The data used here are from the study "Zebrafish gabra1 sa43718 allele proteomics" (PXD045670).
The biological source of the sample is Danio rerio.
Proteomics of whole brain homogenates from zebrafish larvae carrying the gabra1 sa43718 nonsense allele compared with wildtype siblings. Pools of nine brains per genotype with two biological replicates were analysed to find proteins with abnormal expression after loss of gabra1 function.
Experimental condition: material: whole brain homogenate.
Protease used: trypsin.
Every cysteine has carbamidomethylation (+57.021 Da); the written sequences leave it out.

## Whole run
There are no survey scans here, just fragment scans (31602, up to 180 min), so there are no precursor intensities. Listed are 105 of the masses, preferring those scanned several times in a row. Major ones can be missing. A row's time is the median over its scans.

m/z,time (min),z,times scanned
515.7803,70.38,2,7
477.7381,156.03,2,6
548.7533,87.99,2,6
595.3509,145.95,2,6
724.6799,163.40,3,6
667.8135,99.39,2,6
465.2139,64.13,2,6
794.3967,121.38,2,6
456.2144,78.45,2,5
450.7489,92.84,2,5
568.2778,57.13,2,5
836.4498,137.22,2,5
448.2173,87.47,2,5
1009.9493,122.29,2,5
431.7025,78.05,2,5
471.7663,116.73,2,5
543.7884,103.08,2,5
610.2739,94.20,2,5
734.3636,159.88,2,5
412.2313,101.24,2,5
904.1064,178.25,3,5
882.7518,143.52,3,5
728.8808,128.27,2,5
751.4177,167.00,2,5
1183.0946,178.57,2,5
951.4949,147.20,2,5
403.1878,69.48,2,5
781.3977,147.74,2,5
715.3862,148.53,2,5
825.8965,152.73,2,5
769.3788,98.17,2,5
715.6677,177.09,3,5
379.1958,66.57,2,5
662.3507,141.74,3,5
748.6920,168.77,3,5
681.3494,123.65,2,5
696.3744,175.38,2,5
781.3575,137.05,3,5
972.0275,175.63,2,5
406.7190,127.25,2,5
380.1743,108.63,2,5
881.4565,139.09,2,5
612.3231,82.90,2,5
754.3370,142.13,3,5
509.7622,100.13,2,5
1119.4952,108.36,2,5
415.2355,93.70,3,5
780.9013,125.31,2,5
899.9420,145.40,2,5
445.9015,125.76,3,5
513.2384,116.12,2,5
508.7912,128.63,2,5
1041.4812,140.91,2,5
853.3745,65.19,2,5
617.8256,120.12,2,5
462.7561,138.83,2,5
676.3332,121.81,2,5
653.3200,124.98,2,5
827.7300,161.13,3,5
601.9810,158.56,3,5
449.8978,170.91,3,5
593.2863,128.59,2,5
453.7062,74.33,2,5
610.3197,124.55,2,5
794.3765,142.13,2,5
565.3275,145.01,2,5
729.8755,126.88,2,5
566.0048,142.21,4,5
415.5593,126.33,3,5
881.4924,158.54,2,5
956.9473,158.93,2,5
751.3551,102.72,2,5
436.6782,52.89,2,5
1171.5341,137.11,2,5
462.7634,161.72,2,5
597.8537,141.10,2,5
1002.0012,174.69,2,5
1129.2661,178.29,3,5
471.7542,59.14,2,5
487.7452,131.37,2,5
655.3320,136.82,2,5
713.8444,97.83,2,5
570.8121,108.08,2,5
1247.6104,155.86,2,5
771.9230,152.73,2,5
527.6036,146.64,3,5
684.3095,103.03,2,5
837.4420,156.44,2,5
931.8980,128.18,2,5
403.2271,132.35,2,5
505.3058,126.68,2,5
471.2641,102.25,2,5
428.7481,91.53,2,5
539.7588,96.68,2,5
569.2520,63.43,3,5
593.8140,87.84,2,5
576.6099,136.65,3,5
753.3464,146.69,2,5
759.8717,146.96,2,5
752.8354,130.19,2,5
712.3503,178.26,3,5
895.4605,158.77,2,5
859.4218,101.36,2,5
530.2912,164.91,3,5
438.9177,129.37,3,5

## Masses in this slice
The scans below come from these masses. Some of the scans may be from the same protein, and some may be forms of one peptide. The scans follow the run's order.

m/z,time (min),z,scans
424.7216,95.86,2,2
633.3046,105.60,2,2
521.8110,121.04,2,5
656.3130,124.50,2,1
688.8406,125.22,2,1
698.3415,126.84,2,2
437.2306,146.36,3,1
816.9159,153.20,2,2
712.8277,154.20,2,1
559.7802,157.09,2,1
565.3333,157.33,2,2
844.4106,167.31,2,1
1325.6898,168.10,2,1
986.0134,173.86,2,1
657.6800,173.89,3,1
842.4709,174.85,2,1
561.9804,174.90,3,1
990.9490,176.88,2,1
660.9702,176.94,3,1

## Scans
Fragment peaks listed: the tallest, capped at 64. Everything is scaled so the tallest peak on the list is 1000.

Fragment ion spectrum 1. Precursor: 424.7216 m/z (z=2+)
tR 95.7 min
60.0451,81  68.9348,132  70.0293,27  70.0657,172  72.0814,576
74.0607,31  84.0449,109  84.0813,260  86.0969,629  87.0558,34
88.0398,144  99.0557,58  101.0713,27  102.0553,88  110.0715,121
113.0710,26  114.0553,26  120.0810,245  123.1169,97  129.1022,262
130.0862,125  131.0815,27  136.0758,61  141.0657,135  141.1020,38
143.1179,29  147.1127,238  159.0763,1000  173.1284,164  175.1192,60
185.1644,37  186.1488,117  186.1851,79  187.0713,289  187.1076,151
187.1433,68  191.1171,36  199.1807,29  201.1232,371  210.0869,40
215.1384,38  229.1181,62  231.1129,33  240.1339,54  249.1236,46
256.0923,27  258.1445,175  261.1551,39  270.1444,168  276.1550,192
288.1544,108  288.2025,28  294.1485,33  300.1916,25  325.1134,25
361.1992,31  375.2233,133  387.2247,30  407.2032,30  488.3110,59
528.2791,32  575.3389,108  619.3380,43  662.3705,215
Plausible peptides:
- DASSLVEK | very strong
From: Cfl1 protein (cfl1l, Q7ZWD8)
Peaks accounted for: 60.05 (immonium S), 72.08 (immonium V), 84.04 (immonium E-H2O), 84.08 (immonium K-NH3), 86.10 (immonium L/I), 88.04 (a1), 102.06 (immonium E), 129.10 (y1-H2O), 130.09 (y1-NH3), 147.11 (y1), 159.08 (a2), 173.13 (int(SL-CO)), 187.07 (b2), 201.12 (int(SL)), 229.12 (int(VE)), 256.09 (b3-H2O), 258.14 (y2-H2O), 270.14 (int(SSL-H2O)), 276.16 (y2), 288.15 (int(SSL)), 300.19 (int(SLV)), 375.22 (y3), 387.22 (int(SSLV)), 488.31 (y4), 575.34 (y5), 662.37 (y6)

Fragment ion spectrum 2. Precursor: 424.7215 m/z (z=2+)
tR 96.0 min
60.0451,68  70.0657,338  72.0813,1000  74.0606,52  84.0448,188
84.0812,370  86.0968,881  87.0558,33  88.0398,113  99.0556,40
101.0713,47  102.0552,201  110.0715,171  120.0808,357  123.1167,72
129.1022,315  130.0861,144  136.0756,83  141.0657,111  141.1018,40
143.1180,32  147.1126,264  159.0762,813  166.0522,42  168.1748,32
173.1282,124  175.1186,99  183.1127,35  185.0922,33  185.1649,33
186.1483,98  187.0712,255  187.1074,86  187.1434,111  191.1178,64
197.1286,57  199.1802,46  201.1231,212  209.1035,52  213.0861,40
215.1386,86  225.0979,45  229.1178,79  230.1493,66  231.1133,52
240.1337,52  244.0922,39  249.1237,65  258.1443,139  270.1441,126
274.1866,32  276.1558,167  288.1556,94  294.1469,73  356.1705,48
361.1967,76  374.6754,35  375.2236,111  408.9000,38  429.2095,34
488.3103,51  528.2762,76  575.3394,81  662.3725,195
Same precursor as scan 1 and at about the same time. Recurring here: scan 1's b2, y1, y2, y3, y4, y5 and y6.
Plausible peptides:
- DASSLVEK | very strong
From: Cfl1 protein (cfl1l, Q7ZWD8)
Peaks accounted for: 60.05 (immonium S), 72.08 (immonium V), 84.04 (immonium E-H2O), 84.08 (immonium K-NH3), 86.10 (immonium L/I), 88.04 (a1), 102.06 (immonium E), 129.10 (y1-H2O), 130.09 (y1-NH3), 147.11 (y1), 159.08 (a2), 173.13 (int(SL-CO)), 183.11 (int(SL-H2O)), 187.07 (b2), 201.12 (int(SL)), 229.12 (int(VE)), 258.14 (y2-H2O), 270.14 (int(SSL-H2O)), 276.16 (y2), 288.16 (int(SSL)), 375.22 (y3), 488.31 (y4), 575.34 (y5), 662.37 (y6)

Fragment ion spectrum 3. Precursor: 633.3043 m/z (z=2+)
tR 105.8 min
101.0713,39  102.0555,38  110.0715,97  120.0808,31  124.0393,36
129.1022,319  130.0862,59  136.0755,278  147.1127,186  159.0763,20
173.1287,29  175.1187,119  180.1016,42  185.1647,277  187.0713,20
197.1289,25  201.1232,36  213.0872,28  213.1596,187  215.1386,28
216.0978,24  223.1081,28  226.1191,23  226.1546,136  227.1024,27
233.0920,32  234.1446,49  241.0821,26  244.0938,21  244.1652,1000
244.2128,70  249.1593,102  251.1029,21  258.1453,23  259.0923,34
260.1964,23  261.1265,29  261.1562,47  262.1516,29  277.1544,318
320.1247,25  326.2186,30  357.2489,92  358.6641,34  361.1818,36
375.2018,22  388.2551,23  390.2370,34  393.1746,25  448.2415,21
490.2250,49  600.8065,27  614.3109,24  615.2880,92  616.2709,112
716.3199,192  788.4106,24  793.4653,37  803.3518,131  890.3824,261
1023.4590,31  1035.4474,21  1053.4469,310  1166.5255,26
Plausible peptides:
- VLYSSPEEGER | very strong
From: Fibronectin (fn1b, A2CEW3)
Peaks accounted for: 102.06 (immonium E), 136.08 (immonium Y), 175.12 (y1), 185.16 (a2), 213.16 (b2), 358.66 (y6++), 361.18 (y3), 393.17 (y7-H2O++), 490.23 (y4), 716.32 (y6), 803.35 (y7), 890.38 (y8), 1053.45 (y9), 1166.53 (y10)

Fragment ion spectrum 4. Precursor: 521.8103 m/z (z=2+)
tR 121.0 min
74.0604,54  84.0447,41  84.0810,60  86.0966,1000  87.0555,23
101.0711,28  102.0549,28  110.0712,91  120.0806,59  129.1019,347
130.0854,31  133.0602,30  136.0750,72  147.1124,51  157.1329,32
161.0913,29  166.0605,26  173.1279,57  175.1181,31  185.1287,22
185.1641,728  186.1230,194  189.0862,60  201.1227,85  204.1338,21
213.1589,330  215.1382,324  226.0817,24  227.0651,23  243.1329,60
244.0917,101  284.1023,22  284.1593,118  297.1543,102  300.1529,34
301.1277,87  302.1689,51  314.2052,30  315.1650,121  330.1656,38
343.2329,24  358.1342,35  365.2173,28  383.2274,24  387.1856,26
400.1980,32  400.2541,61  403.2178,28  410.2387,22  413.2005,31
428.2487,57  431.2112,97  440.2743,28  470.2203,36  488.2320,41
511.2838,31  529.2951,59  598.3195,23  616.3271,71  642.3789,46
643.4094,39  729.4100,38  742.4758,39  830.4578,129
Plausible peptides:
- IVTSLEGKPV | very strong
From: Cfl1 protein (cfl1l, Q7ZWD8)
Peaks accounted for: 74.06 (immonium T), 84.04 (immonium E-H2O), 84.08 (immonium K-NH3), 86.10 (immonium L/I), 102.05 (immonium E), 161.09 (int(TS-CO)), 173.13 (int(VT-CO)), 185.16 (a2), 186.12 (int(GK)), 189.09 (int(TS)), 201.12 (int(VT)), 213.16 (b2), 215.14 (y2), 243.13 (int(LE)), 284.16 (int(TSL-H2O)), 297.15 (int(EGK-H2O)), 300.15 (int(LEG)), 302.17 (int(TSL)), 314.21 (b3), 315.17 (int(EGK)), 330.17 (int(SLE)), 343.23 (y3), 383.23 (b4-H2O), 387.19 (int(SLEG)), 400.25 (y4), 428.25 (int(LEGK)), 431.21 (int(TSLE)), 511.28 (y5-H2O), 529.30 (y5), 642.38 (y6), 729.41 (y7), 830.46 (y8)

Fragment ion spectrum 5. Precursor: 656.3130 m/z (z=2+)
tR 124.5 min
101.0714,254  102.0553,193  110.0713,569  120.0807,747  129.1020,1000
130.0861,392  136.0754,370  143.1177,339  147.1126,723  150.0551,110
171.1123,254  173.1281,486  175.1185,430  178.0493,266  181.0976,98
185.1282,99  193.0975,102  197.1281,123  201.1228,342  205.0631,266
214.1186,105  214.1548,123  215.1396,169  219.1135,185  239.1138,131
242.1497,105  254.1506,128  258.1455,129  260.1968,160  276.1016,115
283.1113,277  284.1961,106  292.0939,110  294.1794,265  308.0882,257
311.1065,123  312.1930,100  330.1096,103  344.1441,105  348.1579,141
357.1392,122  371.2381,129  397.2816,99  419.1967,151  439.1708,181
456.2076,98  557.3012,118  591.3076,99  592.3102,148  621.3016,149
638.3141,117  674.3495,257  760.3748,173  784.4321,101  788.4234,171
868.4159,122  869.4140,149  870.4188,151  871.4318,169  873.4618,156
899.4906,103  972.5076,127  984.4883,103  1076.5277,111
Plausible peptides:
- M[Oxidation]YQIGNQWQK | moderate
From: Fibronectin (fn1b, A2CEW3), if the peptide is right
Peaks accounted for: 101.07 (immonium Q), 129.10 (y1-H2O), 130.09 (y1-NH3), 136.08 (immonium Y), 147.11 (y1), 258.15 (y2-NH3), 283.11 (a2), 311.11 (b2), 439.17 (b3), 760.37 (y6), 873.46 (y7), 984.49 (y8-NH3)

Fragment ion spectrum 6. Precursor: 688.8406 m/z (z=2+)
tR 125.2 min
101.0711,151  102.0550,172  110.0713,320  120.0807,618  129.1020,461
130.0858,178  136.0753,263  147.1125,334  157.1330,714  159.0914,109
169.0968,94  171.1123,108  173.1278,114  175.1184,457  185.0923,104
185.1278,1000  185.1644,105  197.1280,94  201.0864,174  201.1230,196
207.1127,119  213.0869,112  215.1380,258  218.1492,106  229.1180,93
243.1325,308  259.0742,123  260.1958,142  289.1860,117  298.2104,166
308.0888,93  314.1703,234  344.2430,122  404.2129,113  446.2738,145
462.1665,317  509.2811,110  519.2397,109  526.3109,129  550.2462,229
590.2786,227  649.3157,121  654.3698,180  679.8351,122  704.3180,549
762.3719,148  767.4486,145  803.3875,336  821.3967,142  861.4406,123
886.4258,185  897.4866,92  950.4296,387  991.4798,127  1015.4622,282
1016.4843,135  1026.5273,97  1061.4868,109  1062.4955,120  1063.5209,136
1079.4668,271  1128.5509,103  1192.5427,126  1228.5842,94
Plausible peptides:
- ALIEM[Oxidation]VNADDAAK | very strong
From: Matrin 3-like 1.1 isoform X1 (matr3l1.1, A0AC58H6C7)
Peaks accounted for: 102.06 (immonium E), 129.10 (y1-H2O), 130.09 (y1-NH3), 147.11 (y1), 157.13 (a2), 185.13 (b2), 201.12 (y2-NH3), 218.15 (y2), 289.19 (y3), 298.21 (b3), 404.21 (y4), 519.24 (y5), 590.28 (y6), 679.84 (p-H2O++), 704.32 (y7), 803.39 (y8), 886.43 (y9-CH4SO), 950.43 (y9), 1015.46 (y10-CH4SO), 1079.47 (y10), 1128.55 (y11-CH4SO), 1192.54 (y11)

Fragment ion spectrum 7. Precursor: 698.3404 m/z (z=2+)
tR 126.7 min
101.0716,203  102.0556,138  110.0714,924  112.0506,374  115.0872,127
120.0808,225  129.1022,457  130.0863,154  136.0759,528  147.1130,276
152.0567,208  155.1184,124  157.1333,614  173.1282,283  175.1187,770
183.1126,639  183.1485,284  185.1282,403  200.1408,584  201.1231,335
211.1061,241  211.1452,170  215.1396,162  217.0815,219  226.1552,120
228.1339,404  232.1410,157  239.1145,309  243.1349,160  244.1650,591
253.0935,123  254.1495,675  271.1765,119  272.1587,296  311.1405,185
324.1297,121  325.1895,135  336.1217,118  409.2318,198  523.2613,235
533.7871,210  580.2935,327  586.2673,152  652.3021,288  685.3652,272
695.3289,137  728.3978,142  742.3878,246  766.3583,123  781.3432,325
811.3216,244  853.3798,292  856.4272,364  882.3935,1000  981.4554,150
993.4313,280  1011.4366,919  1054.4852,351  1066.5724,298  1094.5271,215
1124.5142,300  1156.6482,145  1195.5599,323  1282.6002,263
Plausible peptides:
- ISALETEEQYGR | very strong
From: Matrin 3-like 1.1 isoform X1 (matr3l1.1, A0AC58H6C7)
Peaks accounted for: 101.07 (immonium Q), 102.06 (immonium E), 136.08 (immonium Y), 173.13 (a2), 175.12 (y1), 183.11 (b2-H2O), 201.12 (b2), 215.14 (int(LE-CO)), 232.14 (y2), 243.13 (int(LE)), 244.17 (a3), 254.15 (b3-H2O), 272.16 (b3), 523.26 (y4), 652.30 (y5), 781.34 (y6), 882.39 (y7), 993.43 (y8-H2O), 1011.44 (y8), 1124.51 (y9), 1195.56 (y10), 1282.60 (y11)
Likely interfering peptide: ALVGNEASEELQSADGNPHR, 3+, precursor 698.67. Ions: 185.13 (b2), 409.23 (y3), 580.29 (y5), 766.36 (y7), 1094.53 (y10)

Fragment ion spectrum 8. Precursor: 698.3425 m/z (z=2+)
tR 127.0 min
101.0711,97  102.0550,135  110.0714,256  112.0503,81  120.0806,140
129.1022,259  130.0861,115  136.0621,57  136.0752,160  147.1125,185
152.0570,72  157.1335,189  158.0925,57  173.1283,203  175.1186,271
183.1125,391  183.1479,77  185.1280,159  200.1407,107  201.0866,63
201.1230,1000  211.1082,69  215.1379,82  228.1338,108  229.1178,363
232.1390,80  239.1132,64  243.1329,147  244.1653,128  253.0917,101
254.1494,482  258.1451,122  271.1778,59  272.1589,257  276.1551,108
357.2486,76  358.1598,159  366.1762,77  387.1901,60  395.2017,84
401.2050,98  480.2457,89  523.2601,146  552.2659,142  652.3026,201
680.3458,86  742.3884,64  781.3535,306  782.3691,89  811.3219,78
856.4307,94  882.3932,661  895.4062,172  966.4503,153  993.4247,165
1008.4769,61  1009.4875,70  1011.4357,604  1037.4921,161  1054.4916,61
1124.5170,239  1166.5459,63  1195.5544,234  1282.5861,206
The same precursor as scan 7 and at about the same time. Recurring here: that scan's y2, y4, y5, y7, y8, y9, y10 and y11.
Plausible peptides:
- ISALETEEQYGR | very strong
From: Matrin 3-like 1.1 isoform X1 (matr3l1.1, A0AC58H6C7)
Peaks accounted for: 101.07 (immonium Q), 102.06 (immonium E), 136.08 (immonium Y), 157.13 (int(AL-CO)), 158.09 (y1-NH3), 173.13 (a2), 175.12 (y1), 183.11 (b2-H2O), 185.13 (int(AL)), 201.12 (b2), 215.14 (int(LE-CO)), 232.14 (y2), 243.13 (int(LE)), 244.17 (a3), 254.15 (b3-H2O), 272.16 (b3), 395.20 (y3), 401.21 (int(SALE)), 523.26 (y4), 652.30 (y5), 882.39 (y7), 993.42 (y8-H2O), 1011.44 (y8), 1124.52 (y9), 1195.55 (y10), 1282.59 (y11)
Likely interfering peptide: DLEAANTQFEEK, 2+, precursor 697.83. Ions: 147.11 (y1), 229.12 (b2), 276.16 (y2), 358.16 (b3), 552.27 (y4), 895.41 (y7), 966.45 (y8), 1037.49 (y9)

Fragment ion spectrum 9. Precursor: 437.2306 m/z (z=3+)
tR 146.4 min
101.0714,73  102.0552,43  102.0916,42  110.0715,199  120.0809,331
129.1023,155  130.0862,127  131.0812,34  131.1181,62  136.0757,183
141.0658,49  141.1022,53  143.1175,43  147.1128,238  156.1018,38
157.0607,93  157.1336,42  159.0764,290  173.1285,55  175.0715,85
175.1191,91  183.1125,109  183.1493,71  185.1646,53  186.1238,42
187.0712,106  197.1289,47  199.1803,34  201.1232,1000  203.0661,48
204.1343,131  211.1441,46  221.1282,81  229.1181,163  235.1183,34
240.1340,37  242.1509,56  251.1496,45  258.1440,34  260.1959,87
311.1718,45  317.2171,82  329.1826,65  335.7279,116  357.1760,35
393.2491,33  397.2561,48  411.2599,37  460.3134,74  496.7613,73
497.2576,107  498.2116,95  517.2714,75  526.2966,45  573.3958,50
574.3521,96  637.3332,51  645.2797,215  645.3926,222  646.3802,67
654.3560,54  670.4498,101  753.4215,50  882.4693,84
Plausible peptides:
- DALQEVQEHLK | very strong
From: Isoaspartyl peptidase/L-asparaginase (si:ch211-256m1.8, E7FA20)
Peaks accounted for: 101.07 (immonium Q), 102.06 (immonium E), 110.07 (immonium H), 129.10 (y1-H2O), 130.09 (y1-NH3), 147.11 (y1), 159.08 (a2), 187.07 (b2), 260.20 (y2), 357.18 (int(QEV)), 397.26 (y3), 496.76 (y8-H2O++), 497.26 (y8-NH3++), 526.30 (y4), 637.33 (y5-NH3), 654.36 (y5), 753.42 (y6), 882.47 (y7)

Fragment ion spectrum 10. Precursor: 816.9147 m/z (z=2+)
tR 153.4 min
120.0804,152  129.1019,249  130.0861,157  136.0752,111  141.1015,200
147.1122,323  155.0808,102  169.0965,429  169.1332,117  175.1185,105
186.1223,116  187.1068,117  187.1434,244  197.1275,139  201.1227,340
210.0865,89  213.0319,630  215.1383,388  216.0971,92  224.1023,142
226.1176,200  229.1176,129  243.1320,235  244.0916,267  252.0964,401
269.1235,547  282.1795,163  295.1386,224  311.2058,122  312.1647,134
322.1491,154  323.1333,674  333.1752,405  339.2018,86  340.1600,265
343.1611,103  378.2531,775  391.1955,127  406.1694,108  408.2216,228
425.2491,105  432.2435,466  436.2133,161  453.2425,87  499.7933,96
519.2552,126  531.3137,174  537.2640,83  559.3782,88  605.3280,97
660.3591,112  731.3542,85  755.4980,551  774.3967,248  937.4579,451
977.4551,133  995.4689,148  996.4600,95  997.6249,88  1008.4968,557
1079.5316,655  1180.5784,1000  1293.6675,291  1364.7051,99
Plausible peptides:
- NGPALTAAYNEVVGEK | very strong
From: Drebrin-like b (dbnlb, F1QIB3)
Peaks accounted for: 129.10 (y1-H2O), 130.09 (y1-NH3), 136.08 (immonium Y), 141.10 (int(PA-CO)), 147.11 (y1), 155.08 (int(GP)), 169.10 (int(PA)), 187.14 (int(LT-CO)), 197.13 (int(LT-H2O)), 201.12 (int(EV-CO)), 215.14 (int(LT)), 216.10 (int(NE-CO)), 226.12 (int(GPA)), 229.12 (int(EV)), 244.09 (int(NE)), 252.10 (b3-NH3), 269.12 (b3), 282.18 (int(PAL)), 312.16 (a4), 322.15 (b4-H2O), 323.13 (b4-NH3), 333.18 (y3), 339.20 (int(GPAL)), 340.16 (b4), 343.16 (int(NEV)), 425.25 (a5), 432.24 (y4), 436.21 (b5-NH3), 453.24 (b5), 531.31 (y5), 537.26 (b6-NH3), 660.36 (y6), 774.40 (y7), 937.46 (y8), 1008.50 (y9), 1079.53 (y10), 1180.58 (y11), 1293.67 (y12), 1364.71 (y13)

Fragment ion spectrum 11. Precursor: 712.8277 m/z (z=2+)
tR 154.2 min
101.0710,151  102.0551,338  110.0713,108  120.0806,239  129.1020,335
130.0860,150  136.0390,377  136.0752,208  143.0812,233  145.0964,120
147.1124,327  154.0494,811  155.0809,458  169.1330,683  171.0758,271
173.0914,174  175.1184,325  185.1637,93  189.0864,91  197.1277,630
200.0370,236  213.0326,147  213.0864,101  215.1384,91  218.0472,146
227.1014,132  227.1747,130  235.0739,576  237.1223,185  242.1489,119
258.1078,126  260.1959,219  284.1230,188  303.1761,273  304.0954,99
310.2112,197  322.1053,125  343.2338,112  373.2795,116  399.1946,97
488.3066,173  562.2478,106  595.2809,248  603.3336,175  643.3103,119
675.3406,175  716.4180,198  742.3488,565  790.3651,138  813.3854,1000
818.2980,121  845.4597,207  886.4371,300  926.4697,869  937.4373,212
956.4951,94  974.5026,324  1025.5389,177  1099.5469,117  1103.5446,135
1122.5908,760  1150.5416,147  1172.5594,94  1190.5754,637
Plausible peptides:
- SM[Oxidation]SEEELDDILK | very strong
From: Sodium/potassium-transporting ATPase subunit alpha (atp1a1a.4, Q90X33)
Peaks accounted for: 102.06 (immonium E), 129.10 (y1-H2O), 130.09 (y1-NH3), 147.11 (y1), 171.08 (b2-CH4SO), 235.07 (b2), 258.11 (b3-CH4SO), 260.20 (y2), 304.10 (b3-H2O), 322.11 (b3), 373.28 (y3), 488.31 (y4), 603.33 (y5), 716.42 (y6), 845.46 (y7), 956.50 (y8-H2O), 974.50 (y8), 1103.54 (y9), 1172.56 (y10-H2O), 1190.58 (y10)
Likely interfering peptide: ATEPVIAFYEQR, 2+, precursor 712.37. Ions: 173.09 (b2), 175.12 (y1), 303.18 (y2), 595.28 (y4), 742.35 (y5), 813.39 (y6), 926.47 (y7), 1025.54 (y8), 1122.59 (y9)

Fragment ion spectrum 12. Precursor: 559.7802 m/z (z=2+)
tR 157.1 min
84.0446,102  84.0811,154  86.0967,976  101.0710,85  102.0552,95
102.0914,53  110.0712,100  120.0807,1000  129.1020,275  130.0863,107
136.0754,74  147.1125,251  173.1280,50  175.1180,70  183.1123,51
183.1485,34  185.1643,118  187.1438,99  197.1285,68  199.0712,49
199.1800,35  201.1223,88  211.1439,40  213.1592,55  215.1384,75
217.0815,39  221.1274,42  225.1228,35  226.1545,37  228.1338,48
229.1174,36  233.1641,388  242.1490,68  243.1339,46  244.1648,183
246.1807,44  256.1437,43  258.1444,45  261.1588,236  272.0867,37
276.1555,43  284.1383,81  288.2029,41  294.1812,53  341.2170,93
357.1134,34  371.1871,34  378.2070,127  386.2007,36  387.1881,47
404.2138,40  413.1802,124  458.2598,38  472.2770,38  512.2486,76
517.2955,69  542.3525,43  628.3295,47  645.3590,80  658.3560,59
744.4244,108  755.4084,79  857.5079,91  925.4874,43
Plausible peptides:
- ESFPWEVPK | very strong
From: S-adenosylmethionine synthase (mat2aa, F1QYU7)
Peaks accounted for: 84.04 (immonium E-H2O), 84.08 (immonium K-NH3), 102.06 (a1), 120.08 (immonium F), 129.10 (y1-H2O), 130.09 (y1-NH3), 147.11 (y1), 199.07 (b2-H2O), 217.08 (b2), 226.15 (y2-H2O), 244.16 (y2), 378.21 (y6++), 413.18 (int(PWE)), 472.28 (y4), 512.25 (int(PWEV)), 658.36 (y5), 755.41 (y6)
Likely interfering peptide: LFLVQLQEK, 2+, precursor 559.33. Ions: 261.16 (b2), 276.16 (y2), 404.21 (y3), 517.30 (y4), 645.36 (y5), 744.42 (y6), 857.51 (y7)

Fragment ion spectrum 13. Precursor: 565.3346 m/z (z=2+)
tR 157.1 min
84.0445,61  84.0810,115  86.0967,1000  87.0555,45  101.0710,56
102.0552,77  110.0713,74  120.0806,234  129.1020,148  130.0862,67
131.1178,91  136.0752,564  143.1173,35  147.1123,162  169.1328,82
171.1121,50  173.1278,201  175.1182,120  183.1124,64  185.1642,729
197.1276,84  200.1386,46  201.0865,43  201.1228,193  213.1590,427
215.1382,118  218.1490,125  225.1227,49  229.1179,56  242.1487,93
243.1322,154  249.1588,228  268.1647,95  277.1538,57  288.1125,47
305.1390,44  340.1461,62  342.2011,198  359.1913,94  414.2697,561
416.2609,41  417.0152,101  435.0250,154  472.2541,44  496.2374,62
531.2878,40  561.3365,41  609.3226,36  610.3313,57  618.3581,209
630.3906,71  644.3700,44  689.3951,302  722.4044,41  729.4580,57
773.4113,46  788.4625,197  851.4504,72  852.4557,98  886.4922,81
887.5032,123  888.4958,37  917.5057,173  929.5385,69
Plausible peptides:
- VLEVAGFPVAK | very strong
From: Matrin 3-like 1.1 isoform X1 (matr3l1.1, A0AC58H6C7)
Peaks accounted for: 84.04 (immonium E-H2O), 84.08 (immonium K-NH3), 86.10 (immonium L/I), 102.06 (immonium E), 120.08 (immonium F), 129.10 (y1-H2O), 130.09 (y1-NH3), 143.12 (int(VA-CO)), 147.11 (y1), 169.13 (int(PV-CO)), 171.11 (int(VA)), 185.16 (a2), 197.13 (int(PV)), 200.14 (y2-H2O), 201.12 (y2-NH3), 213.16 (b2), 215.14 (int(LE-CO)), 218.15 (y2), 225.12 (int(LE-H2O)), 229.12 (int(EV)), 243.13 (int(LE)), 268.16 (int(PVA)), 342.20 (b3), 414.27 (y4), 561.34 (y5), 618.36 (y6), 689.40 (y7), 788.46 (y8), 917.51 (y9)
Likely interfering peptide: LQLELDQLR, 2+, precursor 564.32. Ions: 175.12 (y1), 242.15 (b2), 416.26 (y3), 531.29 (y4), 644.37 (y5), 773.41 (y6), 886.49 (y7)

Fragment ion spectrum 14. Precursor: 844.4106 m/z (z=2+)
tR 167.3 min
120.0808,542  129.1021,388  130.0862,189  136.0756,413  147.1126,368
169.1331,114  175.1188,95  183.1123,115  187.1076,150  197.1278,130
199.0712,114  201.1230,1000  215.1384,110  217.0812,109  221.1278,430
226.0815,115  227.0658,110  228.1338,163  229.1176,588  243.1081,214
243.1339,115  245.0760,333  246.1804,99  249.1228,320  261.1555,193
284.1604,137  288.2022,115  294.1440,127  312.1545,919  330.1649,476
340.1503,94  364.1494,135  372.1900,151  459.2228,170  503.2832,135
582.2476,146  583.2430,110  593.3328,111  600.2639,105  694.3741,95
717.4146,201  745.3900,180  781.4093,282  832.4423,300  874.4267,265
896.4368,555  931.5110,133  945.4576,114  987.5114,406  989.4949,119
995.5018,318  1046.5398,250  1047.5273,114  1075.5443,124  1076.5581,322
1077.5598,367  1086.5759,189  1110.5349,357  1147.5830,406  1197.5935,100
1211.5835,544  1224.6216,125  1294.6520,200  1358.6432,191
Plausible peptides:
- DLTFTDVDSTSM[Oxidation]LVK | very strong
From: Fibronectin (fn1b, A2CEW3)
Peaks accounted for: 120.08 (immonium F), 129.10 (y1-H2O), 130.09 (y1-NH3), 147.11 (y1), 197.13 (int(LT-H2O)), 199.07 (int(TD-H2O)), 201.12 (a2), 215.14 (int(LT)), 217.08 (int(TD)), 221.13 (int(TF-CO)), 229.12 (b2), 246.18 (y2), 249.12 (int(TF)), 312.15 (b3-H2O), 330.16 (b3), 364.15 (int(FTD)), 459.22 (b4-H2O), 593.33 (y5), 694.37 (y6), 717.41 (y7-CH4SO), 781.41 (y7), 832.44 (y8-CH4SO), 896.44 (y8), 931.51 (y9-CH4SO), 995.50 (y9), 1046.54 (y10-CH4SO), 1110.53 (y10), 1147.58 (y11-CH4SO), 1211.58 (y11), 1294.65 (y12-CH4SO), 1358.64 (y12)

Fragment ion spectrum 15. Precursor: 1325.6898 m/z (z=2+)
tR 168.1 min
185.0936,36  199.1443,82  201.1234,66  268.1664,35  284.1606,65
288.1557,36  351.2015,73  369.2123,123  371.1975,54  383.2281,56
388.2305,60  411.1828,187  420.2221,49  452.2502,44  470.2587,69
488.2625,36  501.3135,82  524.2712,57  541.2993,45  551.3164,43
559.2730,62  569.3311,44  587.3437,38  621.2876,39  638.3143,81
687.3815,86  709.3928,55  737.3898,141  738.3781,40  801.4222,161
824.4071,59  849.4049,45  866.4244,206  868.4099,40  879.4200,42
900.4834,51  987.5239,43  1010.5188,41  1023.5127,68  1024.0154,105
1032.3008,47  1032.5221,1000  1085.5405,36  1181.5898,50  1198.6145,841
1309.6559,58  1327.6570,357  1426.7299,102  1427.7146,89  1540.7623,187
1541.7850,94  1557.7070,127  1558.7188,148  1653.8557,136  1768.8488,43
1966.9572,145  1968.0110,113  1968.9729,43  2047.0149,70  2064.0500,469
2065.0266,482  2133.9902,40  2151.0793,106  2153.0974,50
Plausible peptides:
- VVTSLSPPTDLNVEPNSVNGELNVR | very strong
From: Fibronectin (fn1b, A2CEW3)
Peaks accounted for: 185.09 (int(SP)), 199.14 (b2), 201.12 (int(VT)), 288.16 (int(VTS)), 369.21 (b4-H2O), 371.20 (y3-NH3), 388.23 (y3), 501.31 (y4), 524.27 (int(PPTDL)), 569.33 (b6-H2O), 587.34 (b6), 638.31 (int(PPTDLN)), 687.38 (y6), 801.42 (y7), 900.48 (y8), 987.52 (y9), 1023.51 (y19-H2O++), 1024.02 (y19-NH3++), 1032.52 (y19++), 1181.59 (y11-NH3), 1198.61 (y11), 1309.66 (y12-H2O), 1327.66 (y12), 1426.73 (y13), 1540.76 (y14), 1653.86 (y15), 1966.96 (y18), 2047.01 (y19-NH3), 2064.05 (y19), 2151.08 (y20)

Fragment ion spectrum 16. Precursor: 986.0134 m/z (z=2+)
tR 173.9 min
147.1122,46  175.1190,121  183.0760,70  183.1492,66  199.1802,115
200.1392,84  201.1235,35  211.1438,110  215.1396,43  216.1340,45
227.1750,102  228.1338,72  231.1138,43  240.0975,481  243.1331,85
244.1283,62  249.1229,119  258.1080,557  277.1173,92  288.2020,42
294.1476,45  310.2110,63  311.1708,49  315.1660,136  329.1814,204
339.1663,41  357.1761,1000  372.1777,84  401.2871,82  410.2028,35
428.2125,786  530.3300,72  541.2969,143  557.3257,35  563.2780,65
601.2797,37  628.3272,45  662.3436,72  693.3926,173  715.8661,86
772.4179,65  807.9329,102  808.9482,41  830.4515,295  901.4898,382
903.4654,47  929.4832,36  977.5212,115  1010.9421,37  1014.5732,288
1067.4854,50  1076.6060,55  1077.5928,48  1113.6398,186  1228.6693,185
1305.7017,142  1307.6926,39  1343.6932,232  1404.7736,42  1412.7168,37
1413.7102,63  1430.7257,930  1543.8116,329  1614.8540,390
Plausible peptides:
- [Acetyl]-ASGVAISDDVIAHYELIR | very strong
From: Cfl1 protein (cfl1l, Q7ZWD8)
Peaks accounted for: 175.12 (y1), 183.08 (b2-H2O), 199.18 (int(LI-CO)), 201.12 (int(IS)), 215.14 (int(EL-CO)), 227.18 (int(LI)), 228.13 (int(GVA)), 240.10 (b3-H2O), 243.13 (int(EL)), 244.13 (int(SGV)), 258.11 (b3), 288.20 (y2), 315.17 (int(SGVA)), 329.18 (a4), 339.17 (b4-H2O), 357.18 (b4), 401.29 (y3), 410.20 (b5-H2O), 428.21 (b5), 530.33 (y4), 541.30 (b6), 557.33 (y9++), 628.33 (b7), 693.39 (y5), 715.87 (y12++), 807.93 (y14++), 830.45 (y6), 901.49 (y7), 929.48 (y17++), 1014.57 (y8), 1113.64 (y9), 1228.67 (y10), 1343.69 (y11), 1412.72 (y12-H2O), 1413.71 (y12-NH3), 1430.73 (y12), 1543.81 (y13), 1614.85 (y14)

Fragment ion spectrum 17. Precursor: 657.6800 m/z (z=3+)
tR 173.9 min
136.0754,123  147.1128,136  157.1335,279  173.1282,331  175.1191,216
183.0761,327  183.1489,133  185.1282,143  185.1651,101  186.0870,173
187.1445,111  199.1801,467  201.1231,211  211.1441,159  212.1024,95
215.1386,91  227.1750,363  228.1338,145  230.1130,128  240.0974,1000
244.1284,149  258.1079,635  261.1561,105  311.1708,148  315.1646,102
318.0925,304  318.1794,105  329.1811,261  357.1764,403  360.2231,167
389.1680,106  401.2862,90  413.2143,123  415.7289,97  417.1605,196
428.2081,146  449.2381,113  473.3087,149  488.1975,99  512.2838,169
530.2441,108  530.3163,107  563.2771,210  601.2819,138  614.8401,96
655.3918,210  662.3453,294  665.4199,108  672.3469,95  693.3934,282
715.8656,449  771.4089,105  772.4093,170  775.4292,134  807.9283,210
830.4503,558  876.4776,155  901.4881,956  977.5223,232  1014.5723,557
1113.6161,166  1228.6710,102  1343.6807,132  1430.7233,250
The same neutral mass as scan 16, at another charge and at about the same time. Recurring here: that scan's y6, y7, y8, y10, y11, y12, y12++ and y14++.
Plausible peptides:
- [Acetyl]-ASGVAISDDVIAHYELIR | very strong
From: Cfl1 protein (cfl1l, Q7ZWD8)
Peaks accounted for: 136.08 (immonium Y), 157.13 (int(AI-CO)), 173.13 (int(IS-CO)), 175.12 (y1), 183.08 (b2-H2O), 185.13 (int(AI)), 201.12 (int(IS)), 228.13 (int(GVA)), 230.11 (a3), 240.10 (b3-H2O), 244.13 (int(SGV)), 258.11 (b3), 315.16 (int(SGVA)), 318.09 (int(SDD)), 329.18 (a4), 357.18 (b4), 401.29 (y3), 415.73 (y6++), 417.16 (int(SDDV)), 614.84 (y10++), 672.35 (y11++), 693.39 (y5), 715.87 (y12++), 772.41 (y13++), 807.93 (y14++), 830.45 (y6), 901.49 (y7), 1014.57 (y8), 1228.67 (y10), 1343.68 (y11), 1430.72 (y12)
Likely interfering peptide: LLEPLVTQVTTLVNTSNK, 3+, precursor 657.38. Ions: 147.11 (y1), 227.18 (b2), 261.16 (y2), 449.24 (y4), 563.28 (y5), 662.35 (y6), 665.42 (b6), 775.43 (y7), 876.48 (y8), 977.52 (y9)

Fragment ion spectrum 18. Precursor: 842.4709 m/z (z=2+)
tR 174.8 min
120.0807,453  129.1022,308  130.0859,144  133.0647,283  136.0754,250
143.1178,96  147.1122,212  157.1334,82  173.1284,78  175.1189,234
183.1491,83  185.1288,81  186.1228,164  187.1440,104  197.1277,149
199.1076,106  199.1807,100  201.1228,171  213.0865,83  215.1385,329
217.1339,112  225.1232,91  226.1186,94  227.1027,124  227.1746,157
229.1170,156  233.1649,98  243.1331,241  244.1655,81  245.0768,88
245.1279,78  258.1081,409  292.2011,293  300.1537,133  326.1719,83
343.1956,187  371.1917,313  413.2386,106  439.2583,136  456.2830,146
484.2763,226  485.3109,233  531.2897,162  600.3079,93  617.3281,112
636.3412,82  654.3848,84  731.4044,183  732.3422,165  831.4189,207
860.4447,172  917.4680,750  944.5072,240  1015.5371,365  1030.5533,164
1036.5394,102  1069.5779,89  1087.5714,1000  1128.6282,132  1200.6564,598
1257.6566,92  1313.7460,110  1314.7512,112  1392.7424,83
Plausible peptides:
- AADLLLGLGETVGLGER | very strong
From: Isoaspartyl peptidase/L-asparaginase (si:ch211-256m1.8, E7FA20)
Peaks accounted for: 175.12 (y1), 258.11 (b3), 300.15 (int(ADL)), 343.20 (a4), 371.19 (b4), 413.24 (int(ADLL)), 456.28 (a5), 484.28 (b5), 531.29 (y5), 654.38 (b7), 731.40 (y7), 860.44 (y8), 917.47 (y9), 1030.55 (y10), 1087.57 (y11), 1200.66 (y12), 1313.75 (y13), 1314.75 (y13 13C)
Likely interfering peptide: ELADELALVDVVEDR, 2+, precursor 843.43. Ions: 243.13 (b2), 617.33 (y5), 831.42 (y7), 944.51 (y8), 1015.54 (y9), 1128.63 (y10)

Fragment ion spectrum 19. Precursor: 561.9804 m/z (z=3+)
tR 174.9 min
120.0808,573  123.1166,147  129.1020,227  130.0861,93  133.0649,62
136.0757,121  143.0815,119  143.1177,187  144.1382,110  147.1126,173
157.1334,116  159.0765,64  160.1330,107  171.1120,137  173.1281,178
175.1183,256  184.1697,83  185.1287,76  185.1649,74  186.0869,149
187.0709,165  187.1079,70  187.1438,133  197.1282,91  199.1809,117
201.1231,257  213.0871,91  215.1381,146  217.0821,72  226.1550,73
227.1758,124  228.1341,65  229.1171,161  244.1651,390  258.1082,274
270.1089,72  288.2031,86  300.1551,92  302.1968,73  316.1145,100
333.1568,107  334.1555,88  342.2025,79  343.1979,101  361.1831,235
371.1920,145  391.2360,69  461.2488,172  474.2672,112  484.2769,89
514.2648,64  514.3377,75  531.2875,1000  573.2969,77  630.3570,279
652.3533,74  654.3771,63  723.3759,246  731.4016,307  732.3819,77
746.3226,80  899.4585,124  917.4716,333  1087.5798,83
Same neutral mass as scan 18, at another charge and at about the same time. The peaks in common include that scan's b4, b5, b7, y1, y5, y7, y9 and y11.
Plausible peptides:
- AADLLLGLGETVGLGER | very strong
From: Isoaspartyl peptidase/L-asparaginase (si:ch211-256m1.8, E7FA20)
Peaks accounted for: 143.08 (b2), 175.12 (y1), 228.13 (int(GLG)), 258.11 (b3), 300.16 (int(ADL)), 342.20 (int(DLL)), 343.20 (a4), 361.18 (y3), 371.19 (b4), 474.27 (y4), 484.28 (b5), 514.26 (y5-NH3), 531.29 (y5), 630.36 (y6), 654.38 (b7), 731.40 (y7), 899.46 (y9-H2O), 917.47 (y9), 1087.58 (y11)

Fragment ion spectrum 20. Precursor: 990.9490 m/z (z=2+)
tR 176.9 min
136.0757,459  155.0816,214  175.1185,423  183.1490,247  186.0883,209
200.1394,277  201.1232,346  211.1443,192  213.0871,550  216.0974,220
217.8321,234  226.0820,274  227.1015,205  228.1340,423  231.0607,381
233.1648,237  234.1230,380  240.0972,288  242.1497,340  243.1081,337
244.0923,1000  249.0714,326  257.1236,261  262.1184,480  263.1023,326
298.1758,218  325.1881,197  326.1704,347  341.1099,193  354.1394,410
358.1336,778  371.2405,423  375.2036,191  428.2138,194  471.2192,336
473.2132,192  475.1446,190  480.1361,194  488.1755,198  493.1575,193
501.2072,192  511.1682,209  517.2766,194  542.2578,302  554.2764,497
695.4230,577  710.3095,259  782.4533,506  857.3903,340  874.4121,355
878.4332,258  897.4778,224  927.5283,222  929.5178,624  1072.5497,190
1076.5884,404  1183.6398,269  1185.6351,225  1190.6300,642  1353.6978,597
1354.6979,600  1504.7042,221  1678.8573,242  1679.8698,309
Plausible peptides:
- NENLAANFLLQQNFDDD | strong
From: UV excision repair protein RAD23 (rad23b, A0A2R8PYT0)
Peaks accounted for: 216.10 (a2), 226.08 (b2-H2O), 231.06 (y2-H2O), 244.09 (b2), 249.07 (y2), 257.12 (int(AAN)), 341.11 (b3-NH3), 358.13 (b3), 375.20 (int(NFL)), 428.21 (int(ENLA)), 471.22 (b4), 493.16 (y4-H2O), 511.17 (y4), 542.26 (b5), 710.31 (b7-NH3), 857.39 (b8-NH3), 874.41 (b8)
Likely interfering peptide: ATEPDIYNFFSPLNPVR, 2+, precursor 990.50. Ions: 175.12 (y1), 371.24 (y3), 695.42 (y6), 782.45 (y7), 929.52 (y8), 1076.59 (y9), 1190.63 (y10), 1353.70 (y11), 1678.86 (y14)

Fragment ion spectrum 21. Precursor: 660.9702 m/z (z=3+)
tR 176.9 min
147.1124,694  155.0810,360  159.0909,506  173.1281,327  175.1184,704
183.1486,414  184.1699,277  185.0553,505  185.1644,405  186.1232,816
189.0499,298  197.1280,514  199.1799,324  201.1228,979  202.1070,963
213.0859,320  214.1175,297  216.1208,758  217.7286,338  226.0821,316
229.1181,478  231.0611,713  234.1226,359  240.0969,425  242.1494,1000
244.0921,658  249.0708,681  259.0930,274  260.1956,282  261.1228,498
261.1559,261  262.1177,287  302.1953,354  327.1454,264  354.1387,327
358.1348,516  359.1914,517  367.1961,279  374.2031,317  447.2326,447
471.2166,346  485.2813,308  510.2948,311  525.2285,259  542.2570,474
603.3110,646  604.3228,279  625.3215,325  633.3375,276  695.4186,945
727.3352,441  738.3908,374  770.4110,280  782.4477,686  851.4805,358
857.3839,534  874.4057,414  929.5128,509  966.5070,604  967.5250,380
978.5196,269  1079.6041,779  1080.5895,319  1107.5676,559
The same neutral mass as scan 20, at another charge and at about the same time. The peaks in common include scan 20's b2, b3, b4, b5, b8 and y2.
Plausible peptides:
- NENLAANFLLQQNFDDD | strong
From: UV excision repair protein RAD23 (rad23b, A0A2R8PYT0)
Peaks accounted for: 226.08 (b2-H2O), 231.06 (y2-H2O), 244.09 (b2), 249.07 (y2), 358.13 (b3), 471.22 (b4), 525.23 (b5-NH3), 542.26 (b5), 727.34 (b7), 857.38 (b8-NH3), 874.41 (b8)

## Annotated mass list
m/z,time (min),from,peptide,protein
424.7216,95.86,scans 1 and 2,DASSLVEK,cfl1l
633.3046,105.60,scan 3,VLYSSPEEGER,fn1b
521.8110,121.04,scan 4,IVTSLEGKPV,cfl1l
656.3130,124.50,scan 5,M[Oxidation]YQIGNQWQK (uncertain),"fn1b, if the peptide is right"
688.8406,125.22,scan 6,ALIEM[Oxidation]VNADDAAK,matr3l1.1
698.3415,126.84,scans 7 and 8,ISALETEEQYGR,matr3l1.1
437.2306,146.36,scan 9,DALQEVQEHLK,si:ch211-256m1.8
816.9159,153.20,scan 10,NGPALTAAYNEVVGEK,dbnlb
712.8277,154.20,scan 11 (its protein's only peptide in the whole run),SM[Oxidation]SEEELDDILK,atp1a1a.4 (rests on one peptide)
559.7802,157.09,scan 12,ESFPWEVPK,mat2aa
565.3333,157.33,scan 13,VLEVAGFPVAK,matr3l1.1
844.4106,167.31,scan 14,DLTFTDVDSTSM[Oxidation]LVK,fn1b
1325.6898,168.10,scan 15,VVTSLSPPTDLNVEPNSVNGELNVR,fn1b
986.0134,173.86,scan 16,[Acetyl]-ASGVAISDDVIAHYELIR,cfl1l
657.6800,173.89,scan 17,[Acetyl]-ASGVAISDDVIAHYELIR,cfl1l
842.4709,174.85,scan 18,AADLLLGLGETVGLGER,si:ch211-256m1.8
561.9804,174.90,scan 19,AADLLLGLGETVGLGER,si:ch211-256m1.8
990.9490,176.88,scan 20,NENLAANFLLQQNFDDD,rad23b
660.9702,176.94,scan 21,NENLAANFLLQQNFDDD,rad23b

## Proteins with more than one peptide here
- Scans 1, 2, 4, 16 and 17: 3 peptides of Cfl1 protein (cfl1l, Q7ZWD8). These scans cover residues 2-19, 141-148 and 154-163 of its 163 residues.
- Scans 3, 14 and 15: 3 peptides of Fibronectin (fn1b, A2CEW3). These scans cover residues 1171-1195, 1736-1750 and 1764-1774 of its 2500 residues. Scan 5 may belong here too.
- Scans 6, 7, 8 and 13: 3 peptides of Matrin 3-like 1.1 isoform X1 (matr3l1.1, A0AC58H6C7). These scans cover residues 899-921 and 953-965 of its 1253 residues.
- Scans 9, 18 and 19: 2 peptides of Isoaspartyl peptidase/L-asparaginase (si:ch211-256m1.8, E7FA20). These scans cover residues 43-53 and 1487-1503 of its 1574 residues.